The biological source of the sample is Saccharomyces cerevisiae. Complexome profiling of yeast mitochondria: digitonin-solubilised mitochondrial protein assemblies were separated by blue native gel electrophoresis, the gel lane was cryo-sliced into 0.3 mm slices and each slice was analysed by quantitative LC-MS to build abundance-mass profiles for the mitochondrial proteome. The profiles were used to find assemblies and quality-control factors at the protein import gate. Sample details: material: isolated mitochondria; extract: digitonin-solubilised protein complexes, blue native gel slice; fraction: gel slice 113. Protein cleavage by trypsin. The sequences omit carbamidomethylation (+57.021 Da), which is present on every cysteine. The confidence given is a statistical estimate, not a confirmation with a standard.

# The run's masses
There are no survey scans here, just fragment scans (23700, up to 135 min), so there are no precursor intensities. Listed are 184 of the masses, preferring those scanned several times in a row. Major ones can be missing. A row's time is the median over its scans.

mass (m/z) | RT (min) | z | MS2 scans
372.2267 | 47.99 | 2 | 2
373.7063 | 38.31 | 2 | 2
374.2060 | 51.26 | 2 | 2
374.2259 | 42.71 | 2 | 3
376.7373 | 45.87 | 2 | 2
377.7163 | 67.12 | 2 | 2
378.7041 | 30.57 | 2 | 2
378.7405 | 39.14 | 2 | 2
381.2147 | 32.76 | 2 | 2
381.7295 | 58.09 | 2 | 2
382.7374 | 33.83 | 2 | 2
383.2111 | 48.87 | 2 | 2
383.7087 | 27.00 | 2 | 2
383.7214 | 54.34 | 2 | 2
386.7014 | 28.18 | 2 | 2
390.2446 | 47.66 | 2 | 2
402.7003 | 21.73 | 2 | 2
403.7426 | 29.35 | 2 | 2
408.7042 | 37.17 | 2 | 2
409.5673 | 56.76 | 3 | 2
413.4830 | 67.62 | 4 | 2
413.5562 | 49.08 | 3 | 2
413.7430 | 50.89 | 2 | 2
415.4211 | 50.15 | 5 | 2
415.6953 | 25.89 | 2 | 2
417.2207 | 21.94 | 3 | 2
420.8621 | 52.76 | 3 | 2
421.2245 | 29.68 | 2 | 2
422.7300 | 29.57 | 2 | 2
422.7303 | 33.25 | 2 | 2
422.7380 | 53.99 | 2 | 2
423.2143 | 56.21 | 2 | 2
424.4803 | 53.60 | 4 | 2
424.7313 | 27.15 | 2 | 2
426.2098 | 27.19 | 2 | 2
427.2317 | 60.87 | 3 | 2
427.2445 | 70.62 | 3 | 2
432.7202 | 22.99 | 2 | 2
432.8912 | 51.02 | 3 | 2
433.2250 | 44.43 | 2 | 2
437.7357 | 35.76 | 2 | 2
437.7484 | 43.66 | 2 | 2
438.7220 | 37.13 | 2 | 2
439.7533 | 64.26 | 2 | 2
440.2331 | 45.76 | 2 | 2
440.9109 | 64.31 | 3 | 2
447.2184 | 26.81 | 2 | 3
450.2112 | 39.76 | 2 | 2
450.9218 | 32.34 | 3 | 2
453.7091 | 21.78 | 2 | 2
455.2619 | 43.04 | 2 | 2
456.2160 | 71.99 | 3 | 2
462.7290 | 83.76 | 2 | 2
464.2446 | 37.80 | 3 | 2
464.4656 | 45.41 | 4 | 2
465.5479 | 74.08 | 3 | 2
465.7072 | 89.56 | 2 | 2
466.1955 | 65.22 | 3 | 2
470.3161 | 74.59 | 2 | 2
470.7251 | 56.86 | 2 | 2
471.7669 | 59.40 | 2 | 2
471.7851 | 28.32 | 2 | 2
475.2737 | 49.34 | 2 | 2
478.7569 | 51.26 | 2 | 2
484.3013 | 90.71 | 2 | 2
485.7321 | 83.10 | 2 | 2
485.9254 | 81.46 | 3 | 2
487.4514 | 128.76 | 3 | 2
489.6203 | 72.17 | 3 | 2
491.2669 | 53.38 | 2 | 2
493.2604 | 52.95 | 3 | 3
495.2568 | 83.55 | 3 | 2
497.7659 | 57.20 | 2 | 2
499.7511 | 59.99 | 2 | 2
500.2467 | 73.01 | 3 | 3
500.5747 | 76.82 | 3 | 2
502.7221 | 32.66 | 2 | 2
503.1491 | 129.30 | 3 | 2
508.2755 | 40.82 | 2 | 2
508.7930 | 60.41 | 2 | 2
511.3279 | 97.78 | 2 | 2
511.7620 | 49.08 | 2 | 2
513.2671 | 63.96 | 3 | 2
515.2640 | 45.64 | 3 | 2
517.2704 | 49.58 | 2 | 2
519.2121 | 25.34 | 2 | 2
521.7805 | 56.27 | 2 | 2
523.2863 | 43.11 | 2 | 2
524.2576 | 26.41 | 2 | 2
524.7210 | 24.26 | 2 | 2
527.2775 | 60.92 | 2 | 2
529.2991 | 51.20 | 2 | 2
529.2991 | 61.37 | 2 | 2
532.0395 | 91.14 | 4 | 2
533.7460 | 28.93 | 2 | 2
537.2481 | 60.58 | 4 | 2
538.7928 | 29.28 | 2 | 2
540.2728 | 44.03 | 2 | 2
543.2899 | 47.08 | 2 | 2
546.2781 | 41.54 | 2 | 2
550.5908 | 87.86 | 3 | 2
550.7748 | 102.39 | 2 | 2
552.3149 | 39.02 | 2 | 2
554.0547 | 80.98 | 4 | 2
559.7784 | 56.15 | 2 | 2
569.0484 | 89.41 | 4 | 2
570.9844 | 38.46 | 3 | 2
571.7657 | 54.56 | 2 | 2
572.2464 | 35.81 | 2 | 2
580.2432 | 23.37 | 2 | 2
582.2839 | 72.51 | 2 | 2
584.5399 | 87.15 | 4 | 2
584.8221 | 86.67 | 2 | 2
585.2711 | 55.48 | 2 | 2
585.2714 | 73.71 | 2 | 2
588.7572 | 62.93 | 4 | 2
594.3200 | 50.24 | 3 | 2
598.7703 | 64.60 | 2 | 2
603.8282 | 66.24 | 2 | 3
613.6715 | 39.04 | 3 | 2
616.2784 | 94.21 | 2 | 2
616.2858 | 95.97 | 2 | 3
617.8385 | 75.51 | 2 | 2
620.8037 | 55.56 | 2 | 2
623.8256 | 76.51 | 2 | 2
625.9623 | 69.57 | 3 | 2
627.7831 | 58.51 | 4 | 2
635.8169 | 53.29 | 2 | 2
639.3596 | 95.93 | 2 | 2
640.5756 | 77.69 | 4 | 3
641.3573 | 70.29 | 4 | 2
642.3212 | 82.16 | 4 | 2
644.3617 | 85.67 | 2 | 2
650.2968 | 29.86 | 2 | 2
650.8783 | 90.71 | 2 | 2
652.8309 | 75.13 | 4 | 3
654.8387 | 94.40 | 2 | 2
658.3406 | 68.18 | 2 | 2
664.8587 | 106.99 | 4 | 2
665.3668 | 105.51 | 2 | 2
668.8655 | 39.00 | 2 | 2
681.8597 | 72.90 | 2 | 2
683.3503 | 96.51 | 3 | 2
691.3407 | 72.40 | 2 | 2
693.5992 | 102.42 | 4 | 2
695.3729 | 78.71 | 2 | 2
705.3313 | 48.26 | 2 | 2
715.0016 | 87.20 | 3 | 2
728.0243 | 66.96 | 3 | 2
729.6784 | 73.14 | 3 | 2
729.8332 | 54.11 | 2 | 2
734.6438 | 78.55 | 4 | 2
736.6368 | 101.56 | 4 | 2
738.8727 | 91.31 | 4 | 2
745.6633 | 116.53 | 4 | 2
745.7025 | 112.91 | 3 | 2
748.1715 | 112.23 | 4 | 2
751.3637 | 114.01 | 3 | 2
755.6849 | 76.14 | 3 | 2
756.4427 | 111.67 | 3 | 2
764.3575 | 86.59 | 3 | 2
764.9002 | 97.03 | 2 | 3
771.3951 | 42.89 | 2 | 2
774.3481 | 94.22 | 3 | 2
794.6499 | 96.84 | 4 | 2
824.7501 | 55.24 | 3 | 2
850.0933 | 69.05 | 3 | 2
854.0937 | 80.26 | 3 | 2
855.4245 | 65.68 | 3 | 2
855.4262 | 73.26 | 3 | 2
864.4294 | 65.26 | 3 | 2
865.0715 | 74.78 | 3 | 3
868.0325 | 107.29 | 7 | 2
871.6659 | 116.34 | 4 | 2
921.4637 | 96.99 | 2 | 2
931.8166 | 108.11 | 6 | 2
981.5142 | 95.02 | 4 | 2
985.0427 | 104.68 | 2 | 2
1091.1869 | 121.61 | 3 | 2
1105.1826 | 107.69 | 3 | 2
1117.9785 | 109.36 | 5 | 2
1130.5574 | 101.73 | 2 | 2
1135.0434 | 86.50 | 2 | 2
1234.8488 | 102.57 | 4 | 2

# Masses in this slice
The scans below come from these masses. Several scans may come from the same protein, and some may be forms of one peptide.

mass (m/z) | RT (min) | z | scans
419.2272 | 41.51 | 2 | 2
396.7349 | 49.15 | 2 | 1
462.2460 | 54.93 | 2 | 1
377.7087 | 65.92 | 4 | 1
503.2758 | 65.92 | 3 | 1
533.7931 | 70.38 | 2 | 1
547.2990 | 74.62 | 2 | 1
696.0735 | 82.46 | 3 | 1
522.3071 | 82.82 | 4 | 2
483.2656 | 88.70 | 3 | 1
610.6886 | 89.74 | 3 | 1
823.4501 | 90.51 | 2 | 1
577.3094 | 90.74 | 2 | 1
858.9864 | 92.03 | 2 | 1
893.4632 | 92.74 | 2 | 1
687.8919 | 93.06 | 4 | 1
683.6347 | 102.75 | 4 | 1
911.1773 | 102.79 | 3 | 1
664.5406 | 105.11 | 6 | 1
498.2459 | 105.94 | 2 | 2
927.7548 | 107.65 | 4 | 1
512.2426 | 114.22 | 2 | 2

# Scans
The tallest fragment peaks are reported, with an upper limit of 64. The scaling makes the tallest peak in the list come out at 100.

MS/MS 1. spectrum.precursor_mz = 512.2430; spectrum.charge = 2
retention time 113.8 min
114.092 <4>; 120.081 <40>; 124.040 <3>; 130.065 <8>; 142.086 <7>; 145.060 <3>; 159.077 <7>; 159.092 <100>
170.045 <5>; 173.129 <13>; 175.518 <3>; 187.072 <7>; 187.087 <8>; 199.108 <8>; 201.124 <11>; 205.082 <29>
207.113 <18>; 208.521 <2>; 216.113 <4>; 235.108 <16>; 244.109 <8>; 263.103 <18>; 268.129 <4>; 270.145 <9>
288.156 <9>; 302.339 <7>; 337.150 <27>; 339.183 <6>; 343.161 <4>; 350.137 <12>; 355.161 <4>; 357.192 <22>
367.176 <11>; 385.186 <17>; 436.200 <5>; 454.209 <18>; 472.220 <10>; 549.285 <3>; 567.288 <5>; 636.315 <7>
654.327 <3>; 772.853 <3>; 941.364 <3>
Assignment: (fo)-LGWSLSFDA
Assignment confidence: 85%
Also possible: something unlisted (15%)
Protein: Non-selective voltage-gated ion channel 1 (POR1, P04840)
Assignments:
114.092 <4> <a1>; 120.081 <40> <imm(F)>; 124.040 <3> <none>; 130.065 <8> <none>; 142.086 <7> <b1>; 145.060 <3> <none>; 159.077 <7> <none>; 159.092 <100> <imm(W)>
170.045 <5> <none>; 173.129 <13> <internal SL-28>; 175.518 <3> <none>; 187.072 <7> <y2-18>; 187.087 <8> <none>; 199.108 <8> <b2>; 201.124 <11> <internal SL>; 205.082 <29> <y2>
207.113 <18> <internal SF-28>; 208.521 <2> <none>; 216.113 <4> <internal GW-28>; 235.108 <16> <internal SF>; 244.109 <8> <internal GW>; 263.103 <18> <internal FD>; 268.129 <4> <none>; 270.145 <9> <internal SLS-18>
288.156 <9> <internal SLS>; 302.339 <7> <none>; 337.150 <27> <none>; 339.183 <6> <none>; 343.161 <4> <none>; 350.137 <12> <internal SFD>; 355.161 <4> <none>; 357.192 <22> <a3>
367.176 <11> <b3-18>; 385.186 <17> <b3>; 436.200 <5> <none>; 454.209 <18> <b4-18>; 472.220 <10> <b4>; 549.285 <3> <none>; 567.288 <5> <b5-18>; 636.315 <7> <none>
654.327 <3> <b6-18>; 772.853 <3> <none>; 941.364 <3> <none>

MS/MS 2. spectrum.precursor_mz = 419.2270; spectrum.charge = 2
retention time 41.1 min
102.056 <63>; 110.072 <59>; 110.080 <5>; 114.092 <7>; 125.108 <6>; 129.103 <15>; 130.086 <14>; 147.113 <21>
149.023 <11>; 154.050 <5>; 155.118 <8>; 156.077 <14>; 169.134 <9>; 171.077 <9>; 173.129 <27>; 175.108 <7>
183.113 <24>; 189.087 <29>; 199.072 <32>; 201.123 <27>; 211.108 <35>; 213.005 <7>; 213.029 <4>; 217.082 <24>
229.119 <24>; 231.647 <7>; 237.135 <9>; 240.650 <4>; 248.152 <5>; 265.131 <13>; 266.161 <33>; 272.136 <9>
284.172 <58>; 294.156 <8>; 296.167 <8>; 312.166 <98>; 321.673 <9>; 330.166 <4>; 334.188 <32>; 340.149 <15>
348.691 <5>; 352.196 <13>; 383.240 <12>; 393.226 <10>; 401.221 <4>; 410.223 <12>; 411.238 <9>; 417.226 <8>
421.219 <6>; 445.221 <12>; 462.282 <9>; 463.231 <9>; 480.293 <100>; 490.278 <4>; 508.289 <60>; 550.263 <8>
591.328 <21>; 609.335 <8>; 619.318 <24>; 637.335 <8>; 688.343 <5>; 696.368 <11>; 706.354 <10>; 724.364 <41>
Assignment: LS(fo)EPVHK
Assignment confidence: 75%
Also possible: (fo)-LSEPVHK (10%)
Protein: Non-selective voltage-gated ion channel 1 (POR1, P04840)
Assignments under the best match:
102.056 <63> <imm(E)>; 110.072 <59> <imm(H)>; 110.080 <5> <none>; 114.092 <7> <none>; 125.108 <6> <none>; 129.103 <15> <y1-18>; 130.086 <14> <y1-17>; 147.113 <21> <y1>
149.023 <11> <none>; 154.050 <5> <none>; 155.118 <8> <none>; 156.077 <14> <none>; 169.134 <9> <none>; 171.077 <9> <none>; 173.129 <27> <none>; 175.108 <7> <none>
183.113 <24> <none>; 189.087 <29> <none>; 199.072 <32> <none>; 201.123 <27> <a2>; 211.108 <35> <b2-18>; 213.005 <7> <none>; 213.029 <4> <none>; 217.082 <24> <none>
229.119 <24> <b2>; 231.647 <7> <none>; 237.135 <9> <none>; 240.650 <4> <y4^2>; 248.152 <5> <none>; 265.131 <13> <none>; 266.161 <33> <y2-18>; 272.136 <9> <none>
284.172 <58> <y2>; 294.156 <8> <none>; 296.167 <8> <y5-18^2>; 312.166 <98> <none>; 321.673 <9> <none>; 330.166 <4> <a3>; 334.188 <32> <internal PVH>; 340.149 <15> <b3-18>
348.691 <5> <none>; 352.196 <13> <none>; 383.240 <12> <y3>; 393.226 <10> <none>; 401.221 <4> <none>; 410.223 <12> <prec-18^2>; 411.238 <9> <none>; 417.226 <8> <none>
421.219 <6> <none>; 445.221 <12> <none>; 462.282 <9> <y4-18>; 463.231 <9> <internal EPVH>; 480.293 <100> <y4>; 490.278 <4> <none>; 508.289 <60> <none>; 550.263 <8> <none>
591.328 <21> <y5-18>; 609.335 <8> <y5>; 619.318 <24> <none>; 637.335 <8> <none>; 688.343 <5> <none>; 696.368 <11> <none>; 706.354 <10> <y6-18>; 724.364 <41> <y6>

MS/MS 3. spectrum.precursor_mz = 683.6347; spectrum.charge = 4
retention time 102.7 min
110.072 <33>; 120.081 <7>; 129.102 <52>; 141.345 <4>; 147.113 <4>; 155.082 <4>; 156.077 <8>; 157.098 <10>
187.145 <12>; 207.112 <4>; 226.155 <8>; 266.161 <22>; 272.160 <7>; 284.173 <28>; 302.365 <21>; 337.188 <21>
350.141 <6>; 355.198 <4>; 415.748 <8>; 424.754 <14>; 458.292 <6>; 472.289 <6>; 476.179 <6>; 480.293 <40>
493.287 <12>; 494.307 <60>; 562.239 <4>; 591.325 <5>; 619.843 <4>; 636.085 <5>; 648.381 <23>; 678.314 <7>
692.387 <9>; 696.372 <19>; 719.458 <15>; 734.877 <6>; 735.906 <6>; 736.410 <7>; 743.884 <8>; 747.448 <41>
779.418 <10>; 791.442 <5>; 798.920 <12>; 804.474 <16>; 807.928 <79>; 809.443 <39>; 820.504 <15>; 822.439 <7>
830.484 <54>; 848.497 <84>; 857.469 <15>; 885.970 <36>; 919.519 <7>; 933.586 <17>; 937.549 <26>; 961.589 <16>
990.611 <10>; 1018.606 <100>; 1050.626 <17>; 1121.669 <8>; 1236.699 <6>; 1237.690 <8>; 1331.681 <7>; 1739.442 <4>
Assignment: (pyro)-QLLRPGVTLGVGSSFDALKLSEPVHK
Assignment confidence: 99%
Protein: Non-selective voltage-gated ion channel 1 (POR1, P04840)
Assignments:
110.072 <33> <imm(H)>; 120.081 <7> <imm(F)>; 129.102 <52> <y1-18>; 141.345 <4> <none>; 147.113 <4> <y1>; 155.082 <4> <internal PG>; 156.077 <8> <none>; 157.098 <10> <internal GV>
187.145 <12> <none>; 207.112 <4> <b2-18>; 226.155 <8> <none>; 266.161 <22> <y2-18>; 272.160 <7> <internal TLG>; 284.173 <28> <y2>; 302.365 <21> <none>; 337.188 <21> <none>
350.141 <6> <none>; 355.198 <4> <internal PGVT>; 415.748 <8> <b8-18^2>; 424.754 <14> <b8^2>; 458.292 <6> <none>; 472.289 <6> <b9-18^2>; 476.179 <6> <none>; 480.293 <40> <y4>
493.287 <12> <none>; 494.307 <60> <b4>; 562.239 <4> <none>; 591.325 <5> <y5-18>; 619.843 <4> <none>; 636.085 <5> <none>; 648.381 <23> <b6>; 678.314 <7> <none>
692.387 <9> <y12^2>; 696.372 <19> <y6>; 719.458 <15> <a7>; 734.877 <6> <none>; 735.906 <6> <y13^2>; 736.410 <7> <y13^2 iso1>; 743.884 <8> <none>; 747.448 <41> <b7>
779.418 <10> <y14^2>; 791.442 <5> <y7-18>; 798.920 <12> <y15-18^2>; 804.474 <16> <none>; 807.928 <79> <y15^2>; 809.443 <39> <y7>; 820.504 <15> <a8>; 822.439 <7> <none>
830.484 <54> <b8-18>; 848.497 <84> <b8>; 857.469 <15> <y16^2>; 885.970 <36> <y17^2>; 919.519 <7> <none>; 933.586 <17> <a9>; 937.549 <26> <y8>; 961.589 <16> <b9>
990.611 <10> <a10>; 1018.606 <100> <b10>; 1050.626 <17> <y9>; 1121.669 <8> <y10>; 1236.699 <6> <y11>; 1237.690 <8> <none>; 1331.681 <7> <none>; 1739.442 <4> <none>

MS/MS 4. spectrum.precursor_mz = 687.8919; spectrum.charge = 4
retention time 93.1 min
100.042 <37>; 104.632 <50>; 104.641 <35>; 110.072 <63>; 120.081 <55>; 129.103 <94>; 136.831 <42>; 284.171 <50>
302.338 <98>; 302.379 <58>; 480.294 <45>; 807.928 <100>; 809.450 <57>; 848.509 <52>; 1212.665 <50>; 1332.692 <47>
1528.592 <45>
Against scan 3, this peptide measures about 17.03 Da heavier. Shared peaks include that scan's y2, y4, y7 and y15^2.
Assignment: QLLRPGVTLGVGSSFDALKLSEPVHK
Assignment confidence: 60%
Also possible: something unlisted (40%)
Protein: Non-selective voltage-gated ion channel 1 (POR1, P04840), if the peptide is right
Assignments:
100.042 <37> <none>; 104.632 <50> <none>; 104.641 <35> <none>; 110.072 <63> <imm(H)>; 120.081 <55> <imm(F)>; 129.103 <94> <y1-18>; 136.831 <42> <none>; 284.171 <50> <y2>
302.338 <98> <none>; 302.379 <58> <none>; 480.294 <45> <y4>; 807.928 <100> <y15^2>; 809.450 <57> <y7>; 848.509 <52> <b8-17>; 1212.665 <50> <none>; 1332.692 <47> <none>
1528.592 <45> <none>

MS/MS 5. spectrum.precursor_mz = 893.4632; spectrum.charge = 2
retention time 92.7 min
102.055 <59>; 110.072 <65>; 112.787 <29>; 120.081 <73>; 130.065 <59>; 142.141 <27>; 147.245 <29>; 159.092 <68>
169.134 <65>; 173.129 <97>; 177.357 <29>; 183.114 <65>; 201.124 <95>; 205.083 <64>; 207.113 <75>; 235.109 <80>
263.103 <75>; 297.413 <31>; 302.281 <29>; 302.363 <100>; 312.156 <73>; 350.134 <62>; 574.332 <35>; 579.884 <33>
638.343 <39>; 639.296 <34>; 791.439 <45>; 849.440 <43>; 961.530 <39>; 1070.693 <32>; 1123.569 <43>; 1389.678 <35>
Assignment: LSEPVHKLGWSLSFDA
Assignment confidence: 90%
Protein: Non-selective voltage-gated ion channel 1 (POR1, P04840)
Assignments:
102.055 <59> <imm(E)>; 110.072 <65> <imm(H)>; 112.787 <29> <none>; 120.081 <73> <imm(F)>; 130.065 <59> <none>; 142.141 <27> <none>; 147.245 <29> <none>; 159.092 <68> <imm(W)>
169.134 <65> <none>; 173.129 <97> <a2>; 177.357 <29> <none>; 183.114 <65> <b2-18>; 201.124 <95> <b2>; 205.083 <64> <y2>; 207.113 <75> <internal SF-28>; 235.109 <80> <internal SF>
263.103 <75> <internal FD>; 297.413 <31> <none>; 302.281 <29> <none>; 302.363 <100> <none>; 312.156 <73> <b3-18>; 350.134 <62> <internal SFD>; 574.332 <35> <none>; 579.884 <33> <none>
638.343 <39> <none>; 639.296 <34> <y6>; 791.439 <45> <b7>; 849.440 <43> <none>; 961.530 <39> <b9>; 1070.693 <32> <none>; 1123.569 <43> <y10>; 1389.678 <35> <none>

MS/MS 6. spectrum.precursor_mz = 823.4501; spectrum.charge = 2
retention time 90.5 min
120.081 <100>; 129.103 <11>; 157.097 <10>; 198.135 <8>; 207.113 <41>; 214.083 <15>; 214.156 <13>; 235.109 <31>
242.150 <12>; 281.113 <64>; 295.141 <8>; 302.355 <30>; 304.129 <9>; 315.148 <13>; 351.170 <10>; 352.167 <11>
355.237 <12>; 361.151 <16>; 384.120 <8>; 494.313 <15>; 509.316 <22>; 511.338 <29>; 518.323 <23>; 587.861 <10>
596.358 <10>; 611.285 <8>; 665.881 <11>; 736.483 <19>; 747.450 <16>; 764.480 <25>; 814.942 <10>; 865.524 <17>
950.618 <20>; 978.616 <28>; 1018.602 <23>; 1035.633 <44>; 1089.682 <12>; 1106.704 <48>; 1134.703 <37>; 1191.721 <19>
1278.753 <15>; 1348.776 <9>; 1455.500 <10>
Assignment: QLLRPGVTLGVGSSFD
Assignment confidence: 99%
Protein: Non-selective voltage-gated ion channel 1 (POR1, P04840)
Assignments:
120.081 <100> <imm(F)>; 129.103 <11> <internal GV-28>; 157.097 <10> <internal GV>; 198.135 <8> <none>; 207.113 <41> <internal SF-28>; 214.083 <15> <none>; 214.156 <13> <a2>; 235.109 <31> <internal SF>
242.150 <12> <b2>; 281.113 <64> <y2>; 295.141 <8> <none>; 302.355 <30> <none>; 304.129 <9> <none>; 315.148 <13> <none>; 351.170 <10> <none>; 352.167 <11> <none>
355.237 <12> <b3>; 361.151 <16> <none>; 384.120 <8> <none>; 494.313 <15> <b4-17>; 509.316 <22> <b10-18^2>; 511.338 <29> <b4>; 518.323 <23> <b10^2>; 587.861 <10> <b12-17^2>
596.358 <10> <b12^2>; 611.285 <8> <none>; 665.881 <11> <none>; 736.483 <19> <a7>; 747.450 <16> <b7-17>; 764.480 <25> <b7>; 814.942 <10> <prec-17^2>; 865.524 <17> <b8>
950.618 <20> <a9>; 978.616 <28> <b9>; 1018.602 <23> <b10-17>; 1035.633 <44> <b10>; 1089.682 <12> <none>; 1106.704 <48> <a11>; 1134.703 <37> <b11>; 1191.721 <19> <b12>
1278.753 <15> <b13>; 1348.776 <9> <b14-17>; 1455.500 <10> <none>

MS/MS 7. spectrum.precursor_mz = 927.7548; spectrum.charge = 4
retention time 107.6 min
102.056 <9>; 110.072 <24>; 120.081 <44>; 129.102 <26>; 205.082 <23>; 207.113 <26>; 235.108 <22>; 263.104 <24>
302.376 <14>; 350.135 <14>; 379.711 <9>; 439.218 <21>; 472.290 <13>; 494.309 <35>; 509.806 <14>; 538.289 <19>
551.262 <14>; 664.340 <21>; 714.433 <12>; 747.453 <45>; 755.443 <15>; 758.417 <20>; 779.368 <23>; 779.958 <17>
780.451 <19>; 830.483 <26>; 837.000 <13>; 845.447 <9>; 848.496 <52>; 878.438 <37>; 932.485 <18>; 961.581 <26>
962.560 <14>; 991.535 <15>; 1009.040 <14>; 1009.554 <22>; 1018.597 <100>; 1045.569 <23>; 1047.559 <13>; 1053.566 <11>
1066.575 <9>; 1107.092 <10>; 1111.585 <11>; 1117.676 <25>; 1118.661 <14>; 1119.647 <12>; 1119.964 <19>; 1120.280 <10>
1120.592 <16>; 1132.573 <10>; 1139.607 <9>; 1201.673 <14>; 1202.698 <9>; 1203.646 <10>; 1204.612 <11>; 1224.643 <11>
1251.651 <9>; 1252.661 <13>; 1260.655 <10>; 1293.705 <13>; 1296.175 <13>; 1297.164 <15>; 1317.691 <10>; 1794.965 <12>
Against scan 3, this peptide measures about 976.48 Da heavier. Shared peaks include scan 3's b4, b7, b8, b9 and b10. Shifted by that mass, divided by the ion's charge: scan 3's y2 to 1260.655 (y11 here), y15^2 to 1296.175 (y24^2 here).
Assignment: (pyro)-QLLRPGVTLGVGSSFDALKLSEPVHKLGWSLSFDA
Assignment confidence: 90%
Protein: Non-selective voltage-gated ion channel 1 (POR1, P04840)
Assignments:
102.056 <9> <imm(E)>; 110.072 <24> <imm(H)>; 120.081 <44> <imm(F)>; 129.102 <26> <none>; 205.082 <23> <y2>; 207.113 <26> <b2-18>; 235.108 <22> <internal SF>; 263.104 <24> <internal FD>
302.376 <14> <none>; 350.135 <14> <internal SFD>; 379.711 <9> <none>; 439.218 <21> <none>; 472.290 <13> <b9-18^2>; 494.309 <35> <b4>; 509.806 <14> <b10^2>; 538.289 <19> <none>
551.262 <14> <none>; 664.340 <21> <none>; 714.433 <12> <none>; 747.453 <45> <b7>; 755.443 <15> <none>; 758.417 <20> <none>; 779.368 <23> <none>; 779.958 <17> <none>
780.451 <19> <none>; 830.483 <26> <b8-18>; 837.000 <13> <none>; 845.447 <9> <y23^3>; 848.496 <52> <b8>; 878.438 <37> <none>; 932.485 <18> <none>; 961.581 <26> <b9>
962.560 <14> <none>; 991.535 <15> <none>; 1009.040 <14> <none>; 1009.554 <22> <none>; 1018.597 <100> <b10>; 1045.569 <23> <none>; 1047.559 <13> <none>; 1053.566 <11> <b21-17^2>
1066.575 <9> <none>; 1107.092 <10> <y20^2>; 1111.585 <11> <none>; 1117.676 <25> <b11>; 1118.661 <14> <none>; 1119.647 <12> <none>; 1119.964 <19> <none>; 1120.280 <10> <none>
1120.592 <16> <none>; 1132.573 <10> <none>; 1139.607 <9> <none>; 1201.673 <14> <none>; 1202.698 <9> <none>; 1203.646 <10> <none>; 1204.612 <11> <none>; 1224.643 <11> <none>
1251.651 <9> <none>; 1252.661 <13> <none>; 1260.655 <10> <y11>; 1293.705 <13> <none>; 1296.175 <13> <y24^2>; 1297.164 <15> <none>; 1317.691 <10> <none>; 1794.965 <12> <b18>

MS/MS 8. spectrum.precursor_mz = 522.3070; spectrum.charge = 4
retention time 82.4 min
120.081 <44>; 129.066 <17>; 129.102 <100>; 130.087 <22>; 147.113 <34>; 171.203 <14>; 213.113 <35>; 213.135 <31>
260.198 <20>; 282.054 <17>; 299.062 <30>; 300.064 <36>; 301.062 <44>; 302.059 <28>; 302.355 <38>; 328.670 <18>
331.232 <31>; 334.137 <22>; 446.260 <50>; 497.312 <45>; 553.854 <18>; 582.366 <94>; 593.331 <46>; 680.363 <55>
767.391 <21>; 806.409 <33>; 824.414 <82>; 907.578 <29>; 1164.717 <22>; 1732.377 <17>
Assignment: KQLLRPGVTLGVGSSFDALK
Assignment confidence: 99%
Protein: Non-selective voltage-gated ion channel 1 (POR1, P04840)
Assignments:
120.081 <44> <b2-18^2>; 129.066 <17> <none>; 129.102 <100> <y1-18>; 130.087 <22> <y1-17>; 147.113 <34> <y1>; 171.203 <14> <none>; 213.113 <35> <none>; 213.135 <31> <none>
260.198 <20> <y2>; 282.054 <17> <none>; 299.062 <30> <none>; 300.064 <36> <none>; 301.062 <44> <none>; 302.059 <28> <none>; 302.355 <38> <none>; 328.670 <18> <none>
331.232 <31> <y3>; 334.137 <22> <internal FDA>; 446.260 <50> <y4>; 497.312 <45> <b9^2>; 553.854 <18> <b10^2>; 582.366 <94> <b11^2>; 593.331 <46> <y5>; 680.363 <55> <y6>
767.391 <21> <y7>; 806.409 <33> <y8-18>; 824.414 <82> <y8>; 907.578 <29> <none>; 1164.717 <22> <none>; 1732.377 <17> <none>

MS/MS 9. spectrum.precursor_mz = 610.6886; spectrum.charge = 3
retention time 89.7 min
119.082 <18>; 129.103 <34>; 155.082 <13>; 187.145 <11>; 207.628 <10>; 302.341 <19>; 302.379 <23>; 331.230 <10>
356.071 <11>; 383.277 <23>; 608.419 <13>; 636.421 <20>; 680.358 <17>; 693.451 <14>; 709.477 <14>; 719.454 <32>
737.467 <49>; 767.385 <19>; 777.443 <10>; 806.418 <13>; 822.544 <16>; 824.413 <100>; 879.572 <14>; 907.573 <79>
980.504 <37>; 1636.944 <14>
Against scan 8, the neutral mass is about 256.15 Da lighter. Recurring here: that scan's y3, y6, y7 and y8.
Assignment: LLRPGVTLGVGSSFDALK
Assignment confidence: 99%
Protein: Non-selective voltage-gated ion channel 1 (POR1, P04840)
Assignments:
119.082 <18> <none>; 129.103 <34> <y1-18>; 155.082 <13> <internal PG>; 187.145 <11> <none>; 207.628 <10> <none>; 302.341 <19> <none>; 302.379 <23> <none>; 331.230 <10> <y3>
356.071 <11> <none>; 383.277 <23> <b3>; 608.419 <13> <none>; 636.421 <20> <b6>; 680.358 <17> <y6>; 693.451 <14> <none>; 709.477 <14> <none>; 719.454 <32> <b7-18>
737.467 <49> <b7>; 767.385 <19> <y7>; 777.443 <10> <none>; 806.418 <13> <none>; 822.544 <16> <none>; 824.413 <100> <y8>; 879.572 <14> <a9>; 907.573 <79> <b9>
980.504 <37> <y10>; 1636.944 <14> <none>

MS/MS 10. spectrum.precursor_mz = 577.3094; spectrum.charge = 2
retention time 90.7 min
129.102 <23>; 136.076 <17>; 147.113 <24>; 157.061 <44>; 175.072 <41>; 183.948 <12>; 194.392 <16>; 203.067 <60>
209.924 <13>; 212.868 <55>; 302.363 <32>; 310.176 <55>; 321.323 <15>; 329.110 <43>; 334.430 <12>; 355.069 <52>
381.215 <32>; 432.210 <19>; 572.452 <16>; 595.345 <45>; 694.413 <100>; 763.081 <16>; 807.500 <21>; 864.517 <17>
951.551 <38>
Assignment: SDSGIVTLAYK
Assignment confidence: 99%
Protein: Non-selective voltage-gated ion channel 1 (POR1, P04840)
Assignments:
129.102 <23> <y1-18>; 136.076 <17> <imm(Y)>; 147.113 <24> <y1>; 157.061 <44> <none>; 175.072 <41> <a2>; 183.948 <12> <none>; 194.392 <16> <none>; 203.067 <60> <b2>
209.924 <13> <none>; 212.868 <55> <none>; 302.363 <32> <none>; 310.176 <55> <y2>; 321.323 <15> <none>; 329.110 <43> <b4-18>; 334.430 <12> <none>; 355.069 <52> <none>
381.215 <32> <y3>; 432.210 <19> <none>; 572.452 <16> <none>; 595.345 <45> <y5>; 694.413 <100> <y6>; 763.081 <16> <none>; 807.500 <21> <y7>; 864.517 <17> <y8>
951.551 <38> <y9>

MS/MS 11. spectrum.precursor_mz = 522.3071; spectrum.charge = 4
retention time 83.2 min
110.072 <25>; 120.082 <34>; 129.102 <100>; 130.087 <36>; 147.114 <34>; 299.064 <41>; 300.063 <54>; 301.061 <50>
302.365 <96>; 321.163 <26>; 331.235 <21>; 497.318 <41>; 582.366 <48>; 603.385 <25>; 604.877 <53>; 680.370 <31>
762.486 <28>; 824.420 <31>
Same precursor as scan 8. Recurring here: that scan's b9^2, b11^2, y1, y3, y6 and y8.
Assignment: KQLLRPGVTLGVGSSFDALK
Assignment confidence: 90%
Protein: Non-selective voltage-gated ion channel 1 (POR1, P04840)
Assignments:
110.072 <25> <none>; 120.082 <34> <imm(F)>; 129.102 <100> <y1-18>; 130.087 <36> <y1-17>; 147.114 <34> <y1>; 299.064 <41> <none>; 300.063 <54> <none>; 301.061 <50> <none>
302.365 <96> <none>; 321.163 <26> <none>; 331.235 <21> <y3>; 497.318 <41> <b9^2>; 582.366 <48> <b11^2>; 603.385 <25> <none>; 604.877 <53> <none>; 680.370 <31> <y6>
762.486 <28> <none>; 824.420 <31> <y8>

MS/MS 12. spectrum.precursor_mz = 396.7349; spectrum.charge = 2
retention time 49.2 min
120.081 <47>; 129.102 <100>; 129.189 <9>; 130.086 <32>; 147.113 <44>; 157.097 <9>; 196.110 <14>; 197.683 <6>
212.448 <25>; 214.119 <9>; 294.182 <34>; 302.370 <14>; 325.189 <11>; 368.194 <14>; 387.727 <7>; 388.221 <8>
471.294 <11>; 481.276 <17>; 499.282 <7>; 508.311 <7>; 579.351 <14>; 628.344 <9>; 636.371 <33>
Assignment: (fo)-KGATLFK
Assignment confidence: 90%
Protein: Cytochrome c isoform 1 (CYC1, P00044) (or a close relative)
Assignments:
120.081 <47> <imm(F)>; 129.102 <100> <a1>; 129.189 <9> <none>; 130.086 <32> <y1-17>; 147.113 <44> <y1>; 157.097 <9> <b1>; 196.110 <14> <b2-18>; 197.683 <6> <none>
212.448 <25> <none>; 214.119 <9> <b2>; 294.182 <34> <y2>; 302.370 <14> <none>; 325.189 <11> <none>; 368.194 <14> <b4-18>; 387.727 <7> <prec-18^2>; 388.221 <8> <prec-17^2>
471.294 <11> <a5>; 481.276 <17> <b5-18>; 499.282 <7> <b5>; 508.311 <7> <y4>; 579.351 <14> <y5>; 628.344 <9> <b6-18>; 636.371 <33> <y6>

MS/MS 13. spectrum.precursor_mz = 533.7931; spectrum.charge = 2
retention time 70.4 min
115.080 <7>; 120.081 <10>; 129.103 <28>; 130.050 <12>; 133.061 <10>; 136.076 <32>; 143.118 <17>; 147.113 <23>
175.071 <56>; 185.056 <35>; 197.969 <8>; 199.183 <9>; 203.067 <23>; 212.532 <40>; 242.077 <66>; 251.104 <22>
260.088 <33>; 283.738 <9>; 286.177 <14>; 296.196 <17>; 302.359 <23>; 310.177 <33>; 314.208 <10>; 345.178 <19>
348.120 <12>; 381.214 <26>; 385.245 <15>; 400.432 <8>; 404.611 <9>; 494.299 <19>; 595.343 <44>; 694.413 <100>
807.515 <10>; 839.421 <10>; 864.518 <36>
Compared with scan 10, this peptide measures about 87.03 Da lighter. Recurring here: that scan's y1, y2, y3, y5, y6 and y8.
Assignment: DSGIVTLAYK
Assignment confidence: 99%
Protein: Non-selective voltage-gated ion channel 1 (POR1, P04840)
Assignments:
115.080 <7> <none>; 120.081 <10> <none>; 129.103 <28> <y1-18>; 130.050 <12> <none>; 133.061 <10> <none>; 136.076 <32> <imm(Y)>; 143.118 <17> <none>; 147.113 <23> <y1>
175.071 <56> <a2>; 185.056 <35> <b2-18>; 197.969 <8> <none>; 199.183 <9> <none>; 203.067 <23> <b2>; 212.532 <40> <none>; 242.077 <66> <b3-18>; 251.104 <22> <none>
260.088 <33> <b3>; 283.738 <9> <none>; 286.177 <14> <internal TLA>; 296.196 <17> <internal IVT-18>; 302.359 <23> <none>; 310.177 <33> <y2>; 314.208 <10> <internal IVT>; 345.178 <19> <none>
348.120 <12> <none>; 381.214 <26> <y3>; 385.245 <15> <internal VTLA>; 400.432 <8> <none>; 404.611 <9> <none>; 494.299 <19> <y4>; 595.343 <44> <y5>; 694.413 <100> <y6>
807.515 <10> <none>; 839.421 <10> <none>; 864.518 <36> <y8>

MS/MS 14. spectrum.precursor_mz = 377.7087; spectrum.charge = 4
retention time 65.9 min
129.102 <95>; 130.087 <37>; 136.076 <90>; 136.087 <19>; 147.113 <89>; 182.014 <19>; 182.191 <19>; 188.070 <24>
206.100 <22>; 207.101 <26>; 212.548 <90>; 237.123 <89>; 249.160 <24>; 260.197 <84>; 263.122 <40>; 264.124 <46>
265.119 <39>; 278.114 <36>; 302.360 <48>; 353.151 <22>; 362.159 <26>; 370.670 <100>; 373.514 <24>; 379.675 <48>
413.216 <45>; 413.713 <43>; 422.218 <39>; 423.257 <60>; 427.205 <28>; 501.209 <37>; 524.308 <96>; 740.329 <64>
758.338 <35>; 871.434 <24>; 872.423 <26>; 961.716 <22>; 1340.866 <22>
Assignment: EKDRNDLITYLK
Assignment confidence: 99%
Protein: Cytochrome c isoform 1 (CYC1, P00044)
Assignments:
129.102 <95> <y1-18>; 130.087 <37> <y1-17>; 136.076 <90> <imm(Y)>; 136.087 <19> <none>; 147.113 <89> <y1>; 182.014 <19> <none>; 182.191 <19> <none>; 188.070 <24> <none>
206.100 <22> <none>; 207.101 <26> <none>; 212.548 <90> <none>; 237.123 <89> <internal TY-28>; 249.160 <24> <none>; 260.197 <84> <y2>; 263.122 <40> <none>; 264.124 <46> <none>
265.119 <39> <internal TY>; 278.114 <36> <none>; 302.360 <48> <none>; 353.151 <22> <none>; 362.159 <26> <none>; 370.670 <100> <b6-18^2>; 373.514 <24> <none>; 379.675 <48> <b6^2>
413.216 <45> <none>; 413.713 <43> <none>; 422.218 <39> <none>; 423.257 <60> <y3>; 427.205 <28> <none>; 501.209 <37> <none>; 524.308 <96> <y4>; 740.329 <64> <b6-18>
758.338 <35> <b6>; 871.434 <24> <b7>; 872.423 <26> <none>; 961.716 <22> <none>; 1340.866 <22> <none>

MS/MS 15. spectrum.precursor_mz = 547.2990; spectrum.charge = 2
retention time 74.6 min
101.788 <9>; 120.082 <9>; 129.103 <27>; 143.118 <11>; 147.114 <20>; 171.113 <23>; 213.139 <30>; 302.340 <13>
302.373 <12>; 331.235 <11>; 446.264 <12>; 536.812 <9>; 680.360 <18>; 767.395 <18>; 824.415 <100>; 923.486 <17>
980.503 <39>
Relative to scan 9, this peptide measures about 736.46 Da lighter. Shared peaks include scan 9's y3, y6, y7, y8 and y10. Shifted by that mass: that scan's b9 to 171.113 (b2 here).
Assignment: LGVGSSFDALK
Assignment confidence: 99%
Protein: Non-selective voltage-gated ion channel 1 (POR1, P04840)
Assignments:
101.788 <9> <none>; 120.082 <9> <imm(F)>; 129.103 <27> <y1-18>; 143.118 <11> <a2>; 147.114 <20> <y1>; 171.113 <23> <b2>; 213.139 <30> <none>; 302.340 <13> <none>
302.373 <12> <none>; 331.235 <11> <y3>; 446.264 <12> <y4>; 536.812 <9> <none>; 680.360 <18> <y6>; 767.395 <18> <y7>; 824.415 <100> <y8>; 923.486 <17> <y9>
980.503 <39> <y10>

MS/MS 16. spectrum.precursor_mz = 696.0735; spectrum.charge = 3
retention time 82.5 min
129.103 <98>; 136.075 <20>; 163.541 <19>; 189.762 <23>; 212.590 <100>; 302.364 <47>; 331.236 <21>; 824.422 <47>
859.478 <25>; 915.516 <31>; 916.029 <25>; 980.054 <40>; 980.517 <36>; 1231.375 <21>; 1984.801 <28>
Against scan 9, this peptide measures about 256.15 Da heavier. Shared peaks include scan 9's y3, y8 and y10.
Assignment: KQLLRPGVTLGVGSSFDALK
Assignment confidence: 60%
Also possible: something unlisted (40%)
Protein: Non-selective voltage-gated ion channel 1 (POR1, P04840), if the peptide is right
Assignments:
129.103 <98> <y1-18>; 136.075 <20> <none>; 163.541 <19> <none>; 189.762 <23> <none>; 212.590 <100> <none>; 302.364 <47> <none>; 331.236 <21> <y3>; 824.422 <47> <y8>
859.478 <25> <none>; 915.516 <31> <y18^2>; 916.029 <25> <none>; 980.054 <40> <none>; 980.517 <36> <y10>; 1231.375 <21> <none>; 1984.801 <28> <none>

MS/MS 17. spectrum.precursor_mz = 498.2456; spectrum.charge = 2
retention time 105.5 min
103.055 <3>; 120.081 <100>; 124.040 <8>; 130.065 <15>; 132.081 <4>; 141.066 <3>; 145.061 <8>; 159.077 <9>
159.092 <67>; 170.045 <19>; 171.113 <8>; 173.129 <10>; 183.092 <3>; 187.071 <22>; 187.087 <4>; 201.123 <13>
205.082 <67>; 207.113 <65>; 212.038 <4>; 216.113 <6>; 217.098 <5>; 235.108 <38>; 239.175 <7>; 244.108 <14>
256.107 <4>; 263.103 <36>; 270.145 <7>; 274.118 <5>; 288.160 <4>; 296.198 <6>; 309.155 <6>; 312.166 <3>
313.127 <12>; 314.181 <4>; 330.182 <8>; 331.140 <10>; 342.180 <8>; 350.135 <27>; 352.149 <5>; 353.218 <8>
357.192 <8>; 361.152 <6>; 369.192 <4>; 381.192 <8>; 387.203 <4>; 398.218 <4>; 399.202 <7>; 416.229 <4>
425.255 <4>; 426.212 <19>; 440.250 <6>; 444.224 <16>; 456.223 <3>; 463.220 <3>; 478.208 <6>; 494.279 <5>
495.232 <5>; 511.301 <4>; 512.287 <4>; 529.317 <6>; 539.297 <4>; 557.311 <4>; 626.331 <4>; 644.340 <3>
Relative to scan 1, this peptide measures about 27.99 Da lighter. Recurring here: that scan's y2. Moved by the same mass: scan 1's b2 to 171.113, b3 to 357.192, b4 to 444.224.
Assignment: LGWSLSFDA
Assignment confidence: 99%
Protein: Non-selective voltage-gated ion channel 1 (POR1, P04840)
Assignments:
103.055 <3> <none>; 120.081 <100> <imm(F)>; 124.040 <8> <none>; 130.065 <15> <none>; 132.081 <4> <none>; 141.066 <3> <none>; 145.061 <8> <none>; 159.077 <9> <none>
159.092 <67> <imm(W)>; 170.045 <19> <none>; 171.113 <8> <b2>; 173.129 <10> <internal SL-28>; 183.092 <3> <none>; 187.071 <22> <y2-18>; 187.087 <4> <none>; 201.123 <13> <internal SL>
205.082 <67> <y2>; 207.113 <65> <internal SF-28>; 212.038 <4> <none>; 216.113 <6> <internal GW-28>; 217.098 <5> <internal SF-18>; 235.108 <38> <internal SF>; 239.175 <7> <none>; 244.108 <14> <internal GW>
256.107 <4> <internal WS-18>; 263.103 <36> <internal FD>; 270.145 <7> <none>; 274.118 <5> <internal WS>; 288.160 <4> <none>; 296.198 <6> <none>; 309.155 <6> <none>; 312.166 <3> <none>
313.127 <12> <internal GWS-18>; 314.181 <4> <none>; 330.182 <8> <none>; 331.140 <10> <internal GWS>; 342.180 <8> <none>; 350.135 <27> <internal SFD>; 352.149 <5> <y3>; 353.218 <8> <none>
357.192 <8> <b3>; 361.152 <6> <none>; 369.192 <4> <internal WSL-18>; 381.192 <8> <none>; 387.203 <4> <internal WSL>; 398.218 <4> <none>; 399.202 <7> <none>; 416.229 <4> <a4>
425.255 <4> <none>; 426.212 <19> <b4-18>; 440.250 <6> <none>; 444.224 <16> <b4>; 456.223 <3> <none>; 463.220 <3> <internal LSFD>; 478.208 <6> <none>; 494.279 <5> <none>
495.232 <5> <none>; 511.301 <4> <none>; 512.287 <4> <none>; 529.317 <6> <a5>; 539.297 <4> <b5-18>; 557.311 <4> <b5>; 626.331 <4> <b6-18>; 644.340 <3> <b6>

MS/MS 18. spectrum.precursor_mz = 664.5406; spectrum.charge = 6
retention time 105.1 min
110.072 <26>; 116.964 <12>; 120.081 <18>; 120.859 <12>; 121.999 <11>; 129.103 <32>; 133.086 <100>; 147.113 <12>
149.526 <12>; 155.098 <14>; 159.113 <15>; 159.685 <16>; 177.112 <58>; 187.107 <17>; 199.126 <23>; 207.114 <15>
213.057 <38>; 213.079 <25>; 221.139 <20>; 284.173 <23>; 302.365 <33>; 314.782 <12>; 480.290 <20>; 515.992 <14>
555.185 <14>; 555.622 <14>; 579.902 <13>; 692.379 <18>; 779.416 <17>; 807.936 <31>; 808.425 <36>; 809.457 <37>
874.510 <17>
Compared with scan 3, the neutral mass is about 1250.69 Da heavier. The peaks in common include that scan's y1, y2, y4, y7, y12^2, y14^2 and y15^2.
Assignment: VSDSGIVTLAYKQLLRPGVTLGVGSSFDALKLSEPVHK
Assignment confidence: 60%
Also possible: something unlisted (40%)
Protein: Non-selective voltage-gated ion channel 1 (POR1, P04840), if the peptide is right
Assignments:
110.072 <26> <imm(H)>; 116.964 <12> <none>; 120.081 <18> <imm(F)>; 120.859 <12> <none>; 121.999 <11> <none>; 129.103 <32> <y1-18>; 133.086 <100> <none>; 147.113 <12> <y1>
149.526 <12> <none>; 155.098 <14> <none>; 159.113 <15> <a2>; 159.685 <16> <none>; 177.112 <58> <none>; 187.107 <17> <b2>; 199.126 <23> <none>; 207.114 <15> <none>
213.057 <38> <none>; 213.079 <25> <none>; 221.139 <20> <none>; 284.173 <23> <y2>; 302.365 <33> <none>; 314.782 <12> <none>; 480.290 <20> <y4>; 515.992 <14> <none>
555.185 <14> <none>; 555.622 <14> <none>; 579.902 <13> <none>; 692.379 <18> <y12^2>; 779.416 <17> <y14^2>; 807.936 <31> <y15^2>; 808.425 <36> <none>; 809.457 <37> <y7>
874.510 <17> <none>

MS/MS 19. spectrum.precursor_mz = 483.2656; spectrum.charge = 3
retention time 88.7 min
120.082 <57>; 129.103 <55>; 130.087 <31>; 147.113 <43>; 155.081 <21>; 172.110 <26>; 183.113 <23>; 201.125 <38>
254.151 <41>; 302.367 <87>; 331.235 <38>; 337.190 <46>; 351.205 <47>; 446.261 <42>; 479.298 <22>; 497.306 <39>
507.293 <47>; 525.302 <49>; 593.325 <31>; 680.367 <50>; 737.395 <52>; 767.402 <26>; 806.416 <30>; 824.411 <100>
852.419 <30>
Compared with scan 15, this peptide measures about 354.19 Da heavier. The peaks in common include that scan's y1, y3, y4, y6, y7 and y8. Moved by the same mass: scan 15's b2 to 525.302 (b6 here).
Assignment: PGVTLGVGSSFDALK
Assignment confidence: 99%
Protein: Non-selective voltage-gated ion channel 1 (POR1, P04840)
Assignments:
120.082 <57> <imm(F)>; 129.103 <55> <y1-18>; 130.087 <31> <y1-17>; 147.113 <43> <y1>; 155.081 <21> <b2>; 172.110 <26> <none>; 183.113 <23> <internal VT-18>; 201.125 <38> <internal VT>
254.151 <41> <b3>; 302.367 <87> <none>; 331.235 <38> <y3>; 337.190 <46> <b4-18>; 351.205 <47> <none>; 446.261 <42> <y4>; 479.298 <22> <none>; 497.306 <39> <a6>
507.293 <47> <b6-18>; 525.302 <49> <b6>; 593.325 <31> <y5>; 680.367 <50> <y6>; 737.395 <52> <none>; 767.402 <26> <y7>; 806.416 <30> <y8-18>; 824.411 <100> <y8>
852.419 <30> <none>

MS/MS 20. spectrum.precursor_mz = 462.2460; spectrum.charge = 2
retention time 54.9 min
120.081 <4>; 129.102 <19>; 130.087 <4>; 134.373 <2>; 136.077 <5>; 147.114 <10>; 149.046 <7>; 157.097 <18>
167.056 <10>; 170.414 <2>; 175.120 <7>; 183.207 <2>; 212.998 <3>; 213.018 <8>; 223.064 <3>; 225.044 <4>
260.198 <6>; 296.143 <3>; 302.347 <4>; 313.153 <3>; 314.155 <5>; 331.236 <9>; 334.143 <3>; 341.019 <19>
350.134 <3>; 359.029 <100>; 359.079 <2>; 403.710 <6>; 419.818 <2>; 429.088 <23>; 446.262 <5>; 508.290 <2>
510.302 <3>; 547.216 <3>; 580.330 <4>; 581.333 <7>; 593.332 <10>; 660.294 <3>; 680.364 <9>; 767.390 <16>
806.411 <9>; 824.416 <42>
Relative to scan 15, this peptide measures about 170.11 Da lighter. The peaks in common include scan 15's y1, y3, y4, y6, y7 and y8.
Assignment: VGSSFDALK
Assignment confidence: 99%
Protein: Non-selective voltage-gated ion channel 1 (POR1, P04840)
Assignments:
120.081 <4> <imm(F)>; 129.102 <19> <a2>; 130.087 <4> <y1-17>; 134.373 <2> <none>; 136.077 <5> <none>; 147.114 <10> <y1>; 149.046 <7> <none>; 157.097 <18> <b2>
167.056 <10> <none>; 170.414 <2> <none>; 175.120 <7> <none>; 183.207 <2> <none>; 212.998 <3> <none>; 213.018 <8> <none>; 223.064 <3> <none>; 225.044 <4> <none>
260.198 <6> <y2>; 296.143 <3> <none>; 302.347 <4> <none>; 313.153 <3> <b4-18>; 314.155 <5> <none>; 331.236 <9> <y3>; 334.143 <3> <internal FDA>; 341.019 <19> <none>
350.134 <3> <internal SFD>; 359.029 <100> <none>; 359.079 <2> <none>; 403.710 <6> <y8-18^2>; 419.818 <2> <none>; 429.088 <23> <none>; 446.262 <5> <y4>; 508.290 <2> <none>
510.302 <3> <none>; 547.216 <3> <none>; 580.330 <4> <none>; 581.333 <7> <none>; 593.332 <10> <y5>; 660.294 <3> <none>; 680.364 <9> <y6>; 767.390 <16> <y7>
806.411 <9> <y8-18>; 824.416 <42> <y8>

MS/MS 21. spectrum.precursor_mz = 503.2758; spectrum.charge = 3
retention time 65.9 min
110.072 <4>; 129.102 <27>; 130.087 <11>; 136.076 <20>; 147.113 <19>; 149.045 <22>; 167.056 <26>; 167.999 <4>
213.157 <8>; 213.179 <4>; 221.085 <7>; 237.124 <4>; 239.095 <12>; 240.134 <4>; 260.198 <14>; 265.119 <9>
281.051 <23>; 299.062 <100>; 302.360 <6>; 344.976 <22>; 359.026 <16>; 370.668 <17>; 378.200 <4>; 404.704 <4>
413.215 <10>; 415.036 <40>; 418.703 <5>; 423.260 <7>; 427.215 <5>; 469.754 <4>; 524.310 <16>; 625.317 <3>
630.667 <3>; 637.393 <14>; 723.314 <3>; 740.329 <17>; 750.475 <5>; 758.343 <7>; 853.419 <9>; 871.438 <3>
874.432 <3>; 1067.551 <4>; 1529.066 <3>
The same neutral mass as scan 14, at another charge and at about the same time. The peaks in common include scan 14's b6, b7, y1, y2, y3 and y4.
Assignment: EKDRNDLITYLK
Assignment confidence: 99%
Protein: Cytochrome c isoform 1 (CYC1, P00044)
Assignments:
110.072 <4> <none>; 129.102 <27> <y1-18>; 130.087 <11> <y1-17>; 136.076 <20> <imm(Y)>; 147.113 <19> <y1>; 149.045 <22> <none>; 167.056 <26> <none>; 167.999 <4> <none>
213.157 <8> <none>; 213.179 <4> <none>; 221.085 <7> <none>; 237.124 <4> <none>; 239.095 <12> <none>; 240.134 <4> <b2-18>; 260.198 <14> <y2>; 265.119 <9> <none>
281.051 <23> <none>; 299.062 <100> <none>; 302.360 <6> <none>; 344.976 <22> <none>; 359.026 <16> <none>; 370.668 <17> <b6-18^2>; 378.200 <4> <internal ITY>; 404.704 <4> <none>
413.215 <10> <none>; 415.036 <40> <none>; 418.703 <5> <none>; 423.260 <7> <y3>; 427.215 <5> <b7-18^2>; 469.754 <4> <none>; 524.310 <16> <y4>; 625.317 <3> <none>
630.667 <3> <none>; 637.393 <14> <y5>; 723.314 <3> <none>; 740.329 <17> <b6-18>; 750.475 <5> <y6>; 758.343 <7> <b6>; 853.419 <9> <b7-18>; 871.438 <3> <b7>
874.432 <3> <none>; 1067.551 <4> <b9-18>; 1529.066 <3> <none>

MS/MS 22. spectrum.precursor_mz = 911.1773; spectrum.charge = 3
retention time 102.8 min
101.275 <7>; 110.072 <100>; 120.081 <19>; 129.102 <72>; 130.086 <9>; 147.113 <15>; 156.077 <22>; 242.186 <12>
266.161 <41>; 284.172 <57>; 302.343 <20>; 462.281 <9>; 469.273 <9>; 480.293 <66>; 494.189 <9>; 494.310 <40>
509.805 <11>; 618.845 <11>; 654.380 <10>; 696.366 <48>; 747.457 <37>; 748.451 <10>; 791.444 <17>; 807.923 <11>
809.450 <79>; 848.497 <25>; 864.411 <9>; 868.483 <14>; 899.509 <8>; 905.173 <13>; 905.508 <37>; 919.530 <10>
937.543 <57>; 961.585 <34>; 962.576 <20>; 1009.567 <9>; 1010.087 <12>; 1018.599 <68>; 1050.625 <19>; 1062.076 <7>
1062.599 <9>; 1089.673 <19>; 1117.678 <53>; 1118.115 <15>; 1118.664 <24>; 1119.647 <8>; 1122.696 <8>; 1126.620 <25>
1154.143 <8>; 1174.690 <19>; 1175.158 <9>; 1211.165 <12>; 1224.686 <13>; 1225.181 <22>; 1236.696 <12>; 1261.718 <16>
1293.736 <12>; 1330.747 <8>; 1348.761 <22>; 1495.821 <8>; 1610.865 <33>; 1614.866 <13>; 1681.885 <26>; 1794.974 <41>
The same neutral mass as scan 3, at another charge and at about the same time. Recurring here: scan 3's y2, y4, y6, y7, y8, y9, y11 and y15^2.
Assignment: (pyro)-QLLRPGVTLGVGSSFDALKLSEPVHK
Assignment confidence: 99%
Protein: Non-selective voltage-gated ion channel 1 (POR1, P04840)
Assignments:
101.275 <7> <none>; 110.072 <100> <imm(H)>; 120.081 <19> <imm(F)>; 129.102 <72> <y1-18>; 130.086 <9> <y1-17>; 147.113 <15> <y1>; 156.077 <22> <none>; 242.186 <12> <internal LK>
266.161 <41> <y2-18>; 284.172 <57> <y2>; 302.343 <20> <none>; 462.281 <9> <y4-18>; 469.273 <9> <y8^2>; 480.293 <66> <y4>; 494.189 <9> <none>; 494.310 <40> <b4>
509.805 <11> <b10^2>; 618.845 <11> <y11^2>; 654.380 <10> <none>; 696.366 <48> <y6>; 747.457 <37> <b7>; 748.451 <10> <none>; 791.444 <17> <y7-18>; 807.923 <11> <y15^2>
809.450 <79> <y7>; 848.497 <25> <b8>; 864.411 <9> <none>; 868.483 <14> <none>; 899.509 <8> <none>; 905.173 <13> <prec-18^3>; 905.508 <37> <prec-17^3>; 919.530 <10> <y8-18>
937.543 <57> <y8>; 961.585 <34> <b9>; 962.576 <20> <none>; 1009.567 <9> <b20-18^2>; 1010.087 <12> <b20-17^2>; 1018.599 <68> <b10>; 1050.625 <19> <y9>; 1062.076 <7> <b21^2>
1062.599 <9> <none>; 1089.673 <19> <a11>; 1117.678 <53> <b11>; 1118.115 <15> <b22-17^2>; 1118.664 <24> <none>; 1119.647 <8> <none>; 1122.696 <8> <none>; 1126.620 <25> <b22^2>
1154.143 <8> <none>; 1174.690 <19> <b12>; 1175.158 <9> <b23^2>; 1211.165 <12> <none>; 1224.686 <13> <b24^2>; 1225.181 <22> <b24^2 iso1>; 1236.696 <12> <y11>; 1261.718 <16> <b13>
1293.736 <12> <none>; 1330.747 <8> <b14-18>; 1348.761 <22> <b14>; 1495.821 <8> <b15>; 1610.865 <33> <b16>; 1614.866 <13> <y15>; 1681.885 <26> <b17>; 1794.974 <41> <b18>

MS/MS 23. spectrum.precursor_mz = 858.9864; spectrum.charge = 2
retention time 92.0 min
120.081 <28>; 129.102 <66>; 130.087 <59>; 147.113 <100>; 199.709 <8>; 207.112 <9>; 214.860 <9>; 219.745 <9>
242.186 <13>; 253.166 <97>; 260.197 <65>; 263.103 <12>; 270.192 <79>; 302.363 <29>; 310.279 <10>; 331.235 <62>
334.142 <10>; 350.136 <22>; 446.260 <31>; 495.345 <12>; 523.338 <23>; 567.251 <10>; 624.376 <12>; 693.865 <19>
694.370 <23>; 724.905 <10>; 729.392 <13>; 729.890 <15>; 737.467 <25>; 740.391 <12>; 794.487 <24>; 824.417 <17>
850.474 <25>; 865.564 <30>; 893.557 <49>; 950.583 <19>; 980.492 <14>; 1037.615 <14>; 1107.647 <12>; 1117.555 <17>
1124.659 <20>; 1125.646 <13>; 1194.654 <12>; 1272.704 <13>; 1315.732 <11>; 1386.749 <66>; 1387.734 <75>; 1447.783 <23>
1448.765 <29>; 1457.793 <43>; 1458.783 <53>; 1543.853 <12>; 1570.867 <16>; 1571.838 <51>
Against scan 9, the neutral mass is about 113.09 Da lighter. The peaks in common include that scan's y3, y8 and y10. Shifted by that mass: scan 9's b3 to 270.192 (b2 here), b6 to 523.338 (b5 here), b7 to 624.376 (b6 here), b9 to 794.487 (b8 here).
Assignment: LRPGVTLGVGSSFDALK
Assignment confidence: 99%
Protein: Non-selective voltage-gated ion channel 1 (POR1, P04840)
Assignments:
120.081 <28> <imm(F)>; 129.102 <66> <y1-18>; 130.087 <59> <y1-17>; 147.113 <100> <y1>; 199.709 <8> <none>; 207.112 <9> <none>; 214.860 <9> <none>; 219.745 <9> <none>
242.186 <13> <y2-18>; 253.166 <97> <b2-17>; 260.197 <65> <y2>; 263.103 <12> <internal FD>; 270.192 <79> <b2>; 302.363 <29> <none>; 310.279 <10> <none>; 331.235 <62> <y3>
334.142 <10> <internal FDA>; 350.136 <22> <internal SFD>; 446.260 <31> <y4>; 495.345 <12> <none>; 523.338 <23> <b5>; 567.251 <10> <none>; 624.376 <12> <b6>; 693.865 <19> <b14^2>
694.370 <23> <b14^2 iso1>; 724.905 <10> <none>; 729.392 <13> <b15^2>; 729.890 <15> <b15^2 iso1>; 737.467 <25> <b7>; 740.391 <12> <none>; 794.487 <24> <b8>; 824.417 <17> <y8>
850.474 <25> <prec-17^2>; 865.564 <30> <a9>; 893.557 <49> <b9>; 950.583 <19> <b10>; 980.492 <14> <y10>; 1037.615 <14> <b11>; 1107.647 <12> <none>; 1117.555 <17> <none>
1124.659 <20> <b12>; 1125.646 <13> <none>; 1194.654 <12> <y12>; 1272.704 <13> <none>; 1315.732 <11> <none>; 1386.749 <66> <b14>; 1387.734 <75> <none>; 1447.783 <23> <y15>
1448.765 <29> <none>; 1457.793 <43> <b15>; 1458.783 <53> <none>; 1543.853 <12> <none>; 1570.867 <16> <b16>; 1571.838 <51> <none>

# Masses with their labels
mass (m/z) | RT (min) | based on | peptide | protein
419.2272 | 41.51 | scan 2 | LS(fo)EPVHK (site uncertain) | POR1
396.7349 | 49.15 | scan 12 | (fo)-KGATLFK | CYC1 (or a close relative)
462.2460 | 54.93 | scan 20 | VGSSFDALK | POR1
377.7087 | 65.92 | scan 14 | EKDRNDLITYLK | CYC1
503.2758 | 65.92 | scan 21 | EKDRNDLITYLK | CYC1
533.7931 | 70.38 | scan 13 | DSGIVTLAYK | POR1
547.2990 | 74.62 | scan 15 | LGVGSSFDALK | POR1
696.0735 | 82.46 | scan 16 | KQLLRPGVTLGVGSSFDALK (uncertain) | POR1, if the peptide is right
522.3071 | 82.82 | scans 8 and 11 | KQLLRPGVTLGVGSSFDALK | POR1
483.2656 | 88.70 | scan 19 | PGVTLGVGSSFDALK | POR1
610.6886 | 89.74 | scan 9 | LLRPGVTLGVGSSFDALK | POR1
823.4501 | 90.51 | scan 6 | QLLRPGVTLGVGSSFD | POR1
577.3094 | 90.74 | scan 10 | SDSGIVTLAYK | POR1
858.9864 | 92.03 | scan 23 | LRPGVTLGVGSSFDALK | POR1
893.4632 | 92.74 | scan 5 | LSEPVHKLGWSLSFDA | POR1
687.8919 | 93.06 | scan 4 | QLLRPGVTLGVGSSFDALKLSEPVHK (uncertain) | POR1, if the peptide is right
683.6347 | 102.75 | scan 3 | (pyro)-QLLRPGVTLGVGSSFDALKLSEPVHK | POR1
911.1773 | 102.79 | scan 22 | (pyro)-QLLRPGVTLGVGSSFDALKLSEPVHK | POR1
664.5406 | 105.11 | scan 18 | VSDSGIVTLAYKQLLRPGVTLGVGSSFDALKLSEPVHK (uncertain) | POR1, if the peptide is right
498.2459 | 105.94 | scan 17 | LGWSLSFDA | POR1
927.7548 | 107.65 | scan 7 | (pyro)-QLLRPGVTLGVGSSFDALKLSEPVHKLGWSLSFDA | POR1
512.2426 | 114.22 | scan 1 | (fo)-LGWSLSFDA | POR1

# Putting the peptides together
- Scans 1, 2, 3, 5, 6, 7, 8, 9, 10, 11, 13, 15, 17, 19, 20, 22 and 23: 14 peptides of Non-selective voltage-gated ion channel 1 (POR1, P04840). These scans cover residues 238-283 of its 283 residues. Scans 4, 16 and 18 may belong here too.
- Scans 12, 14 and 21: 2 peptides of Cytochrome c isoform 1 (CYC1, P00044). These scans cover residues 11-17 and 94-105 of its 109 residues. 1 of the peptides could also come from a close relative.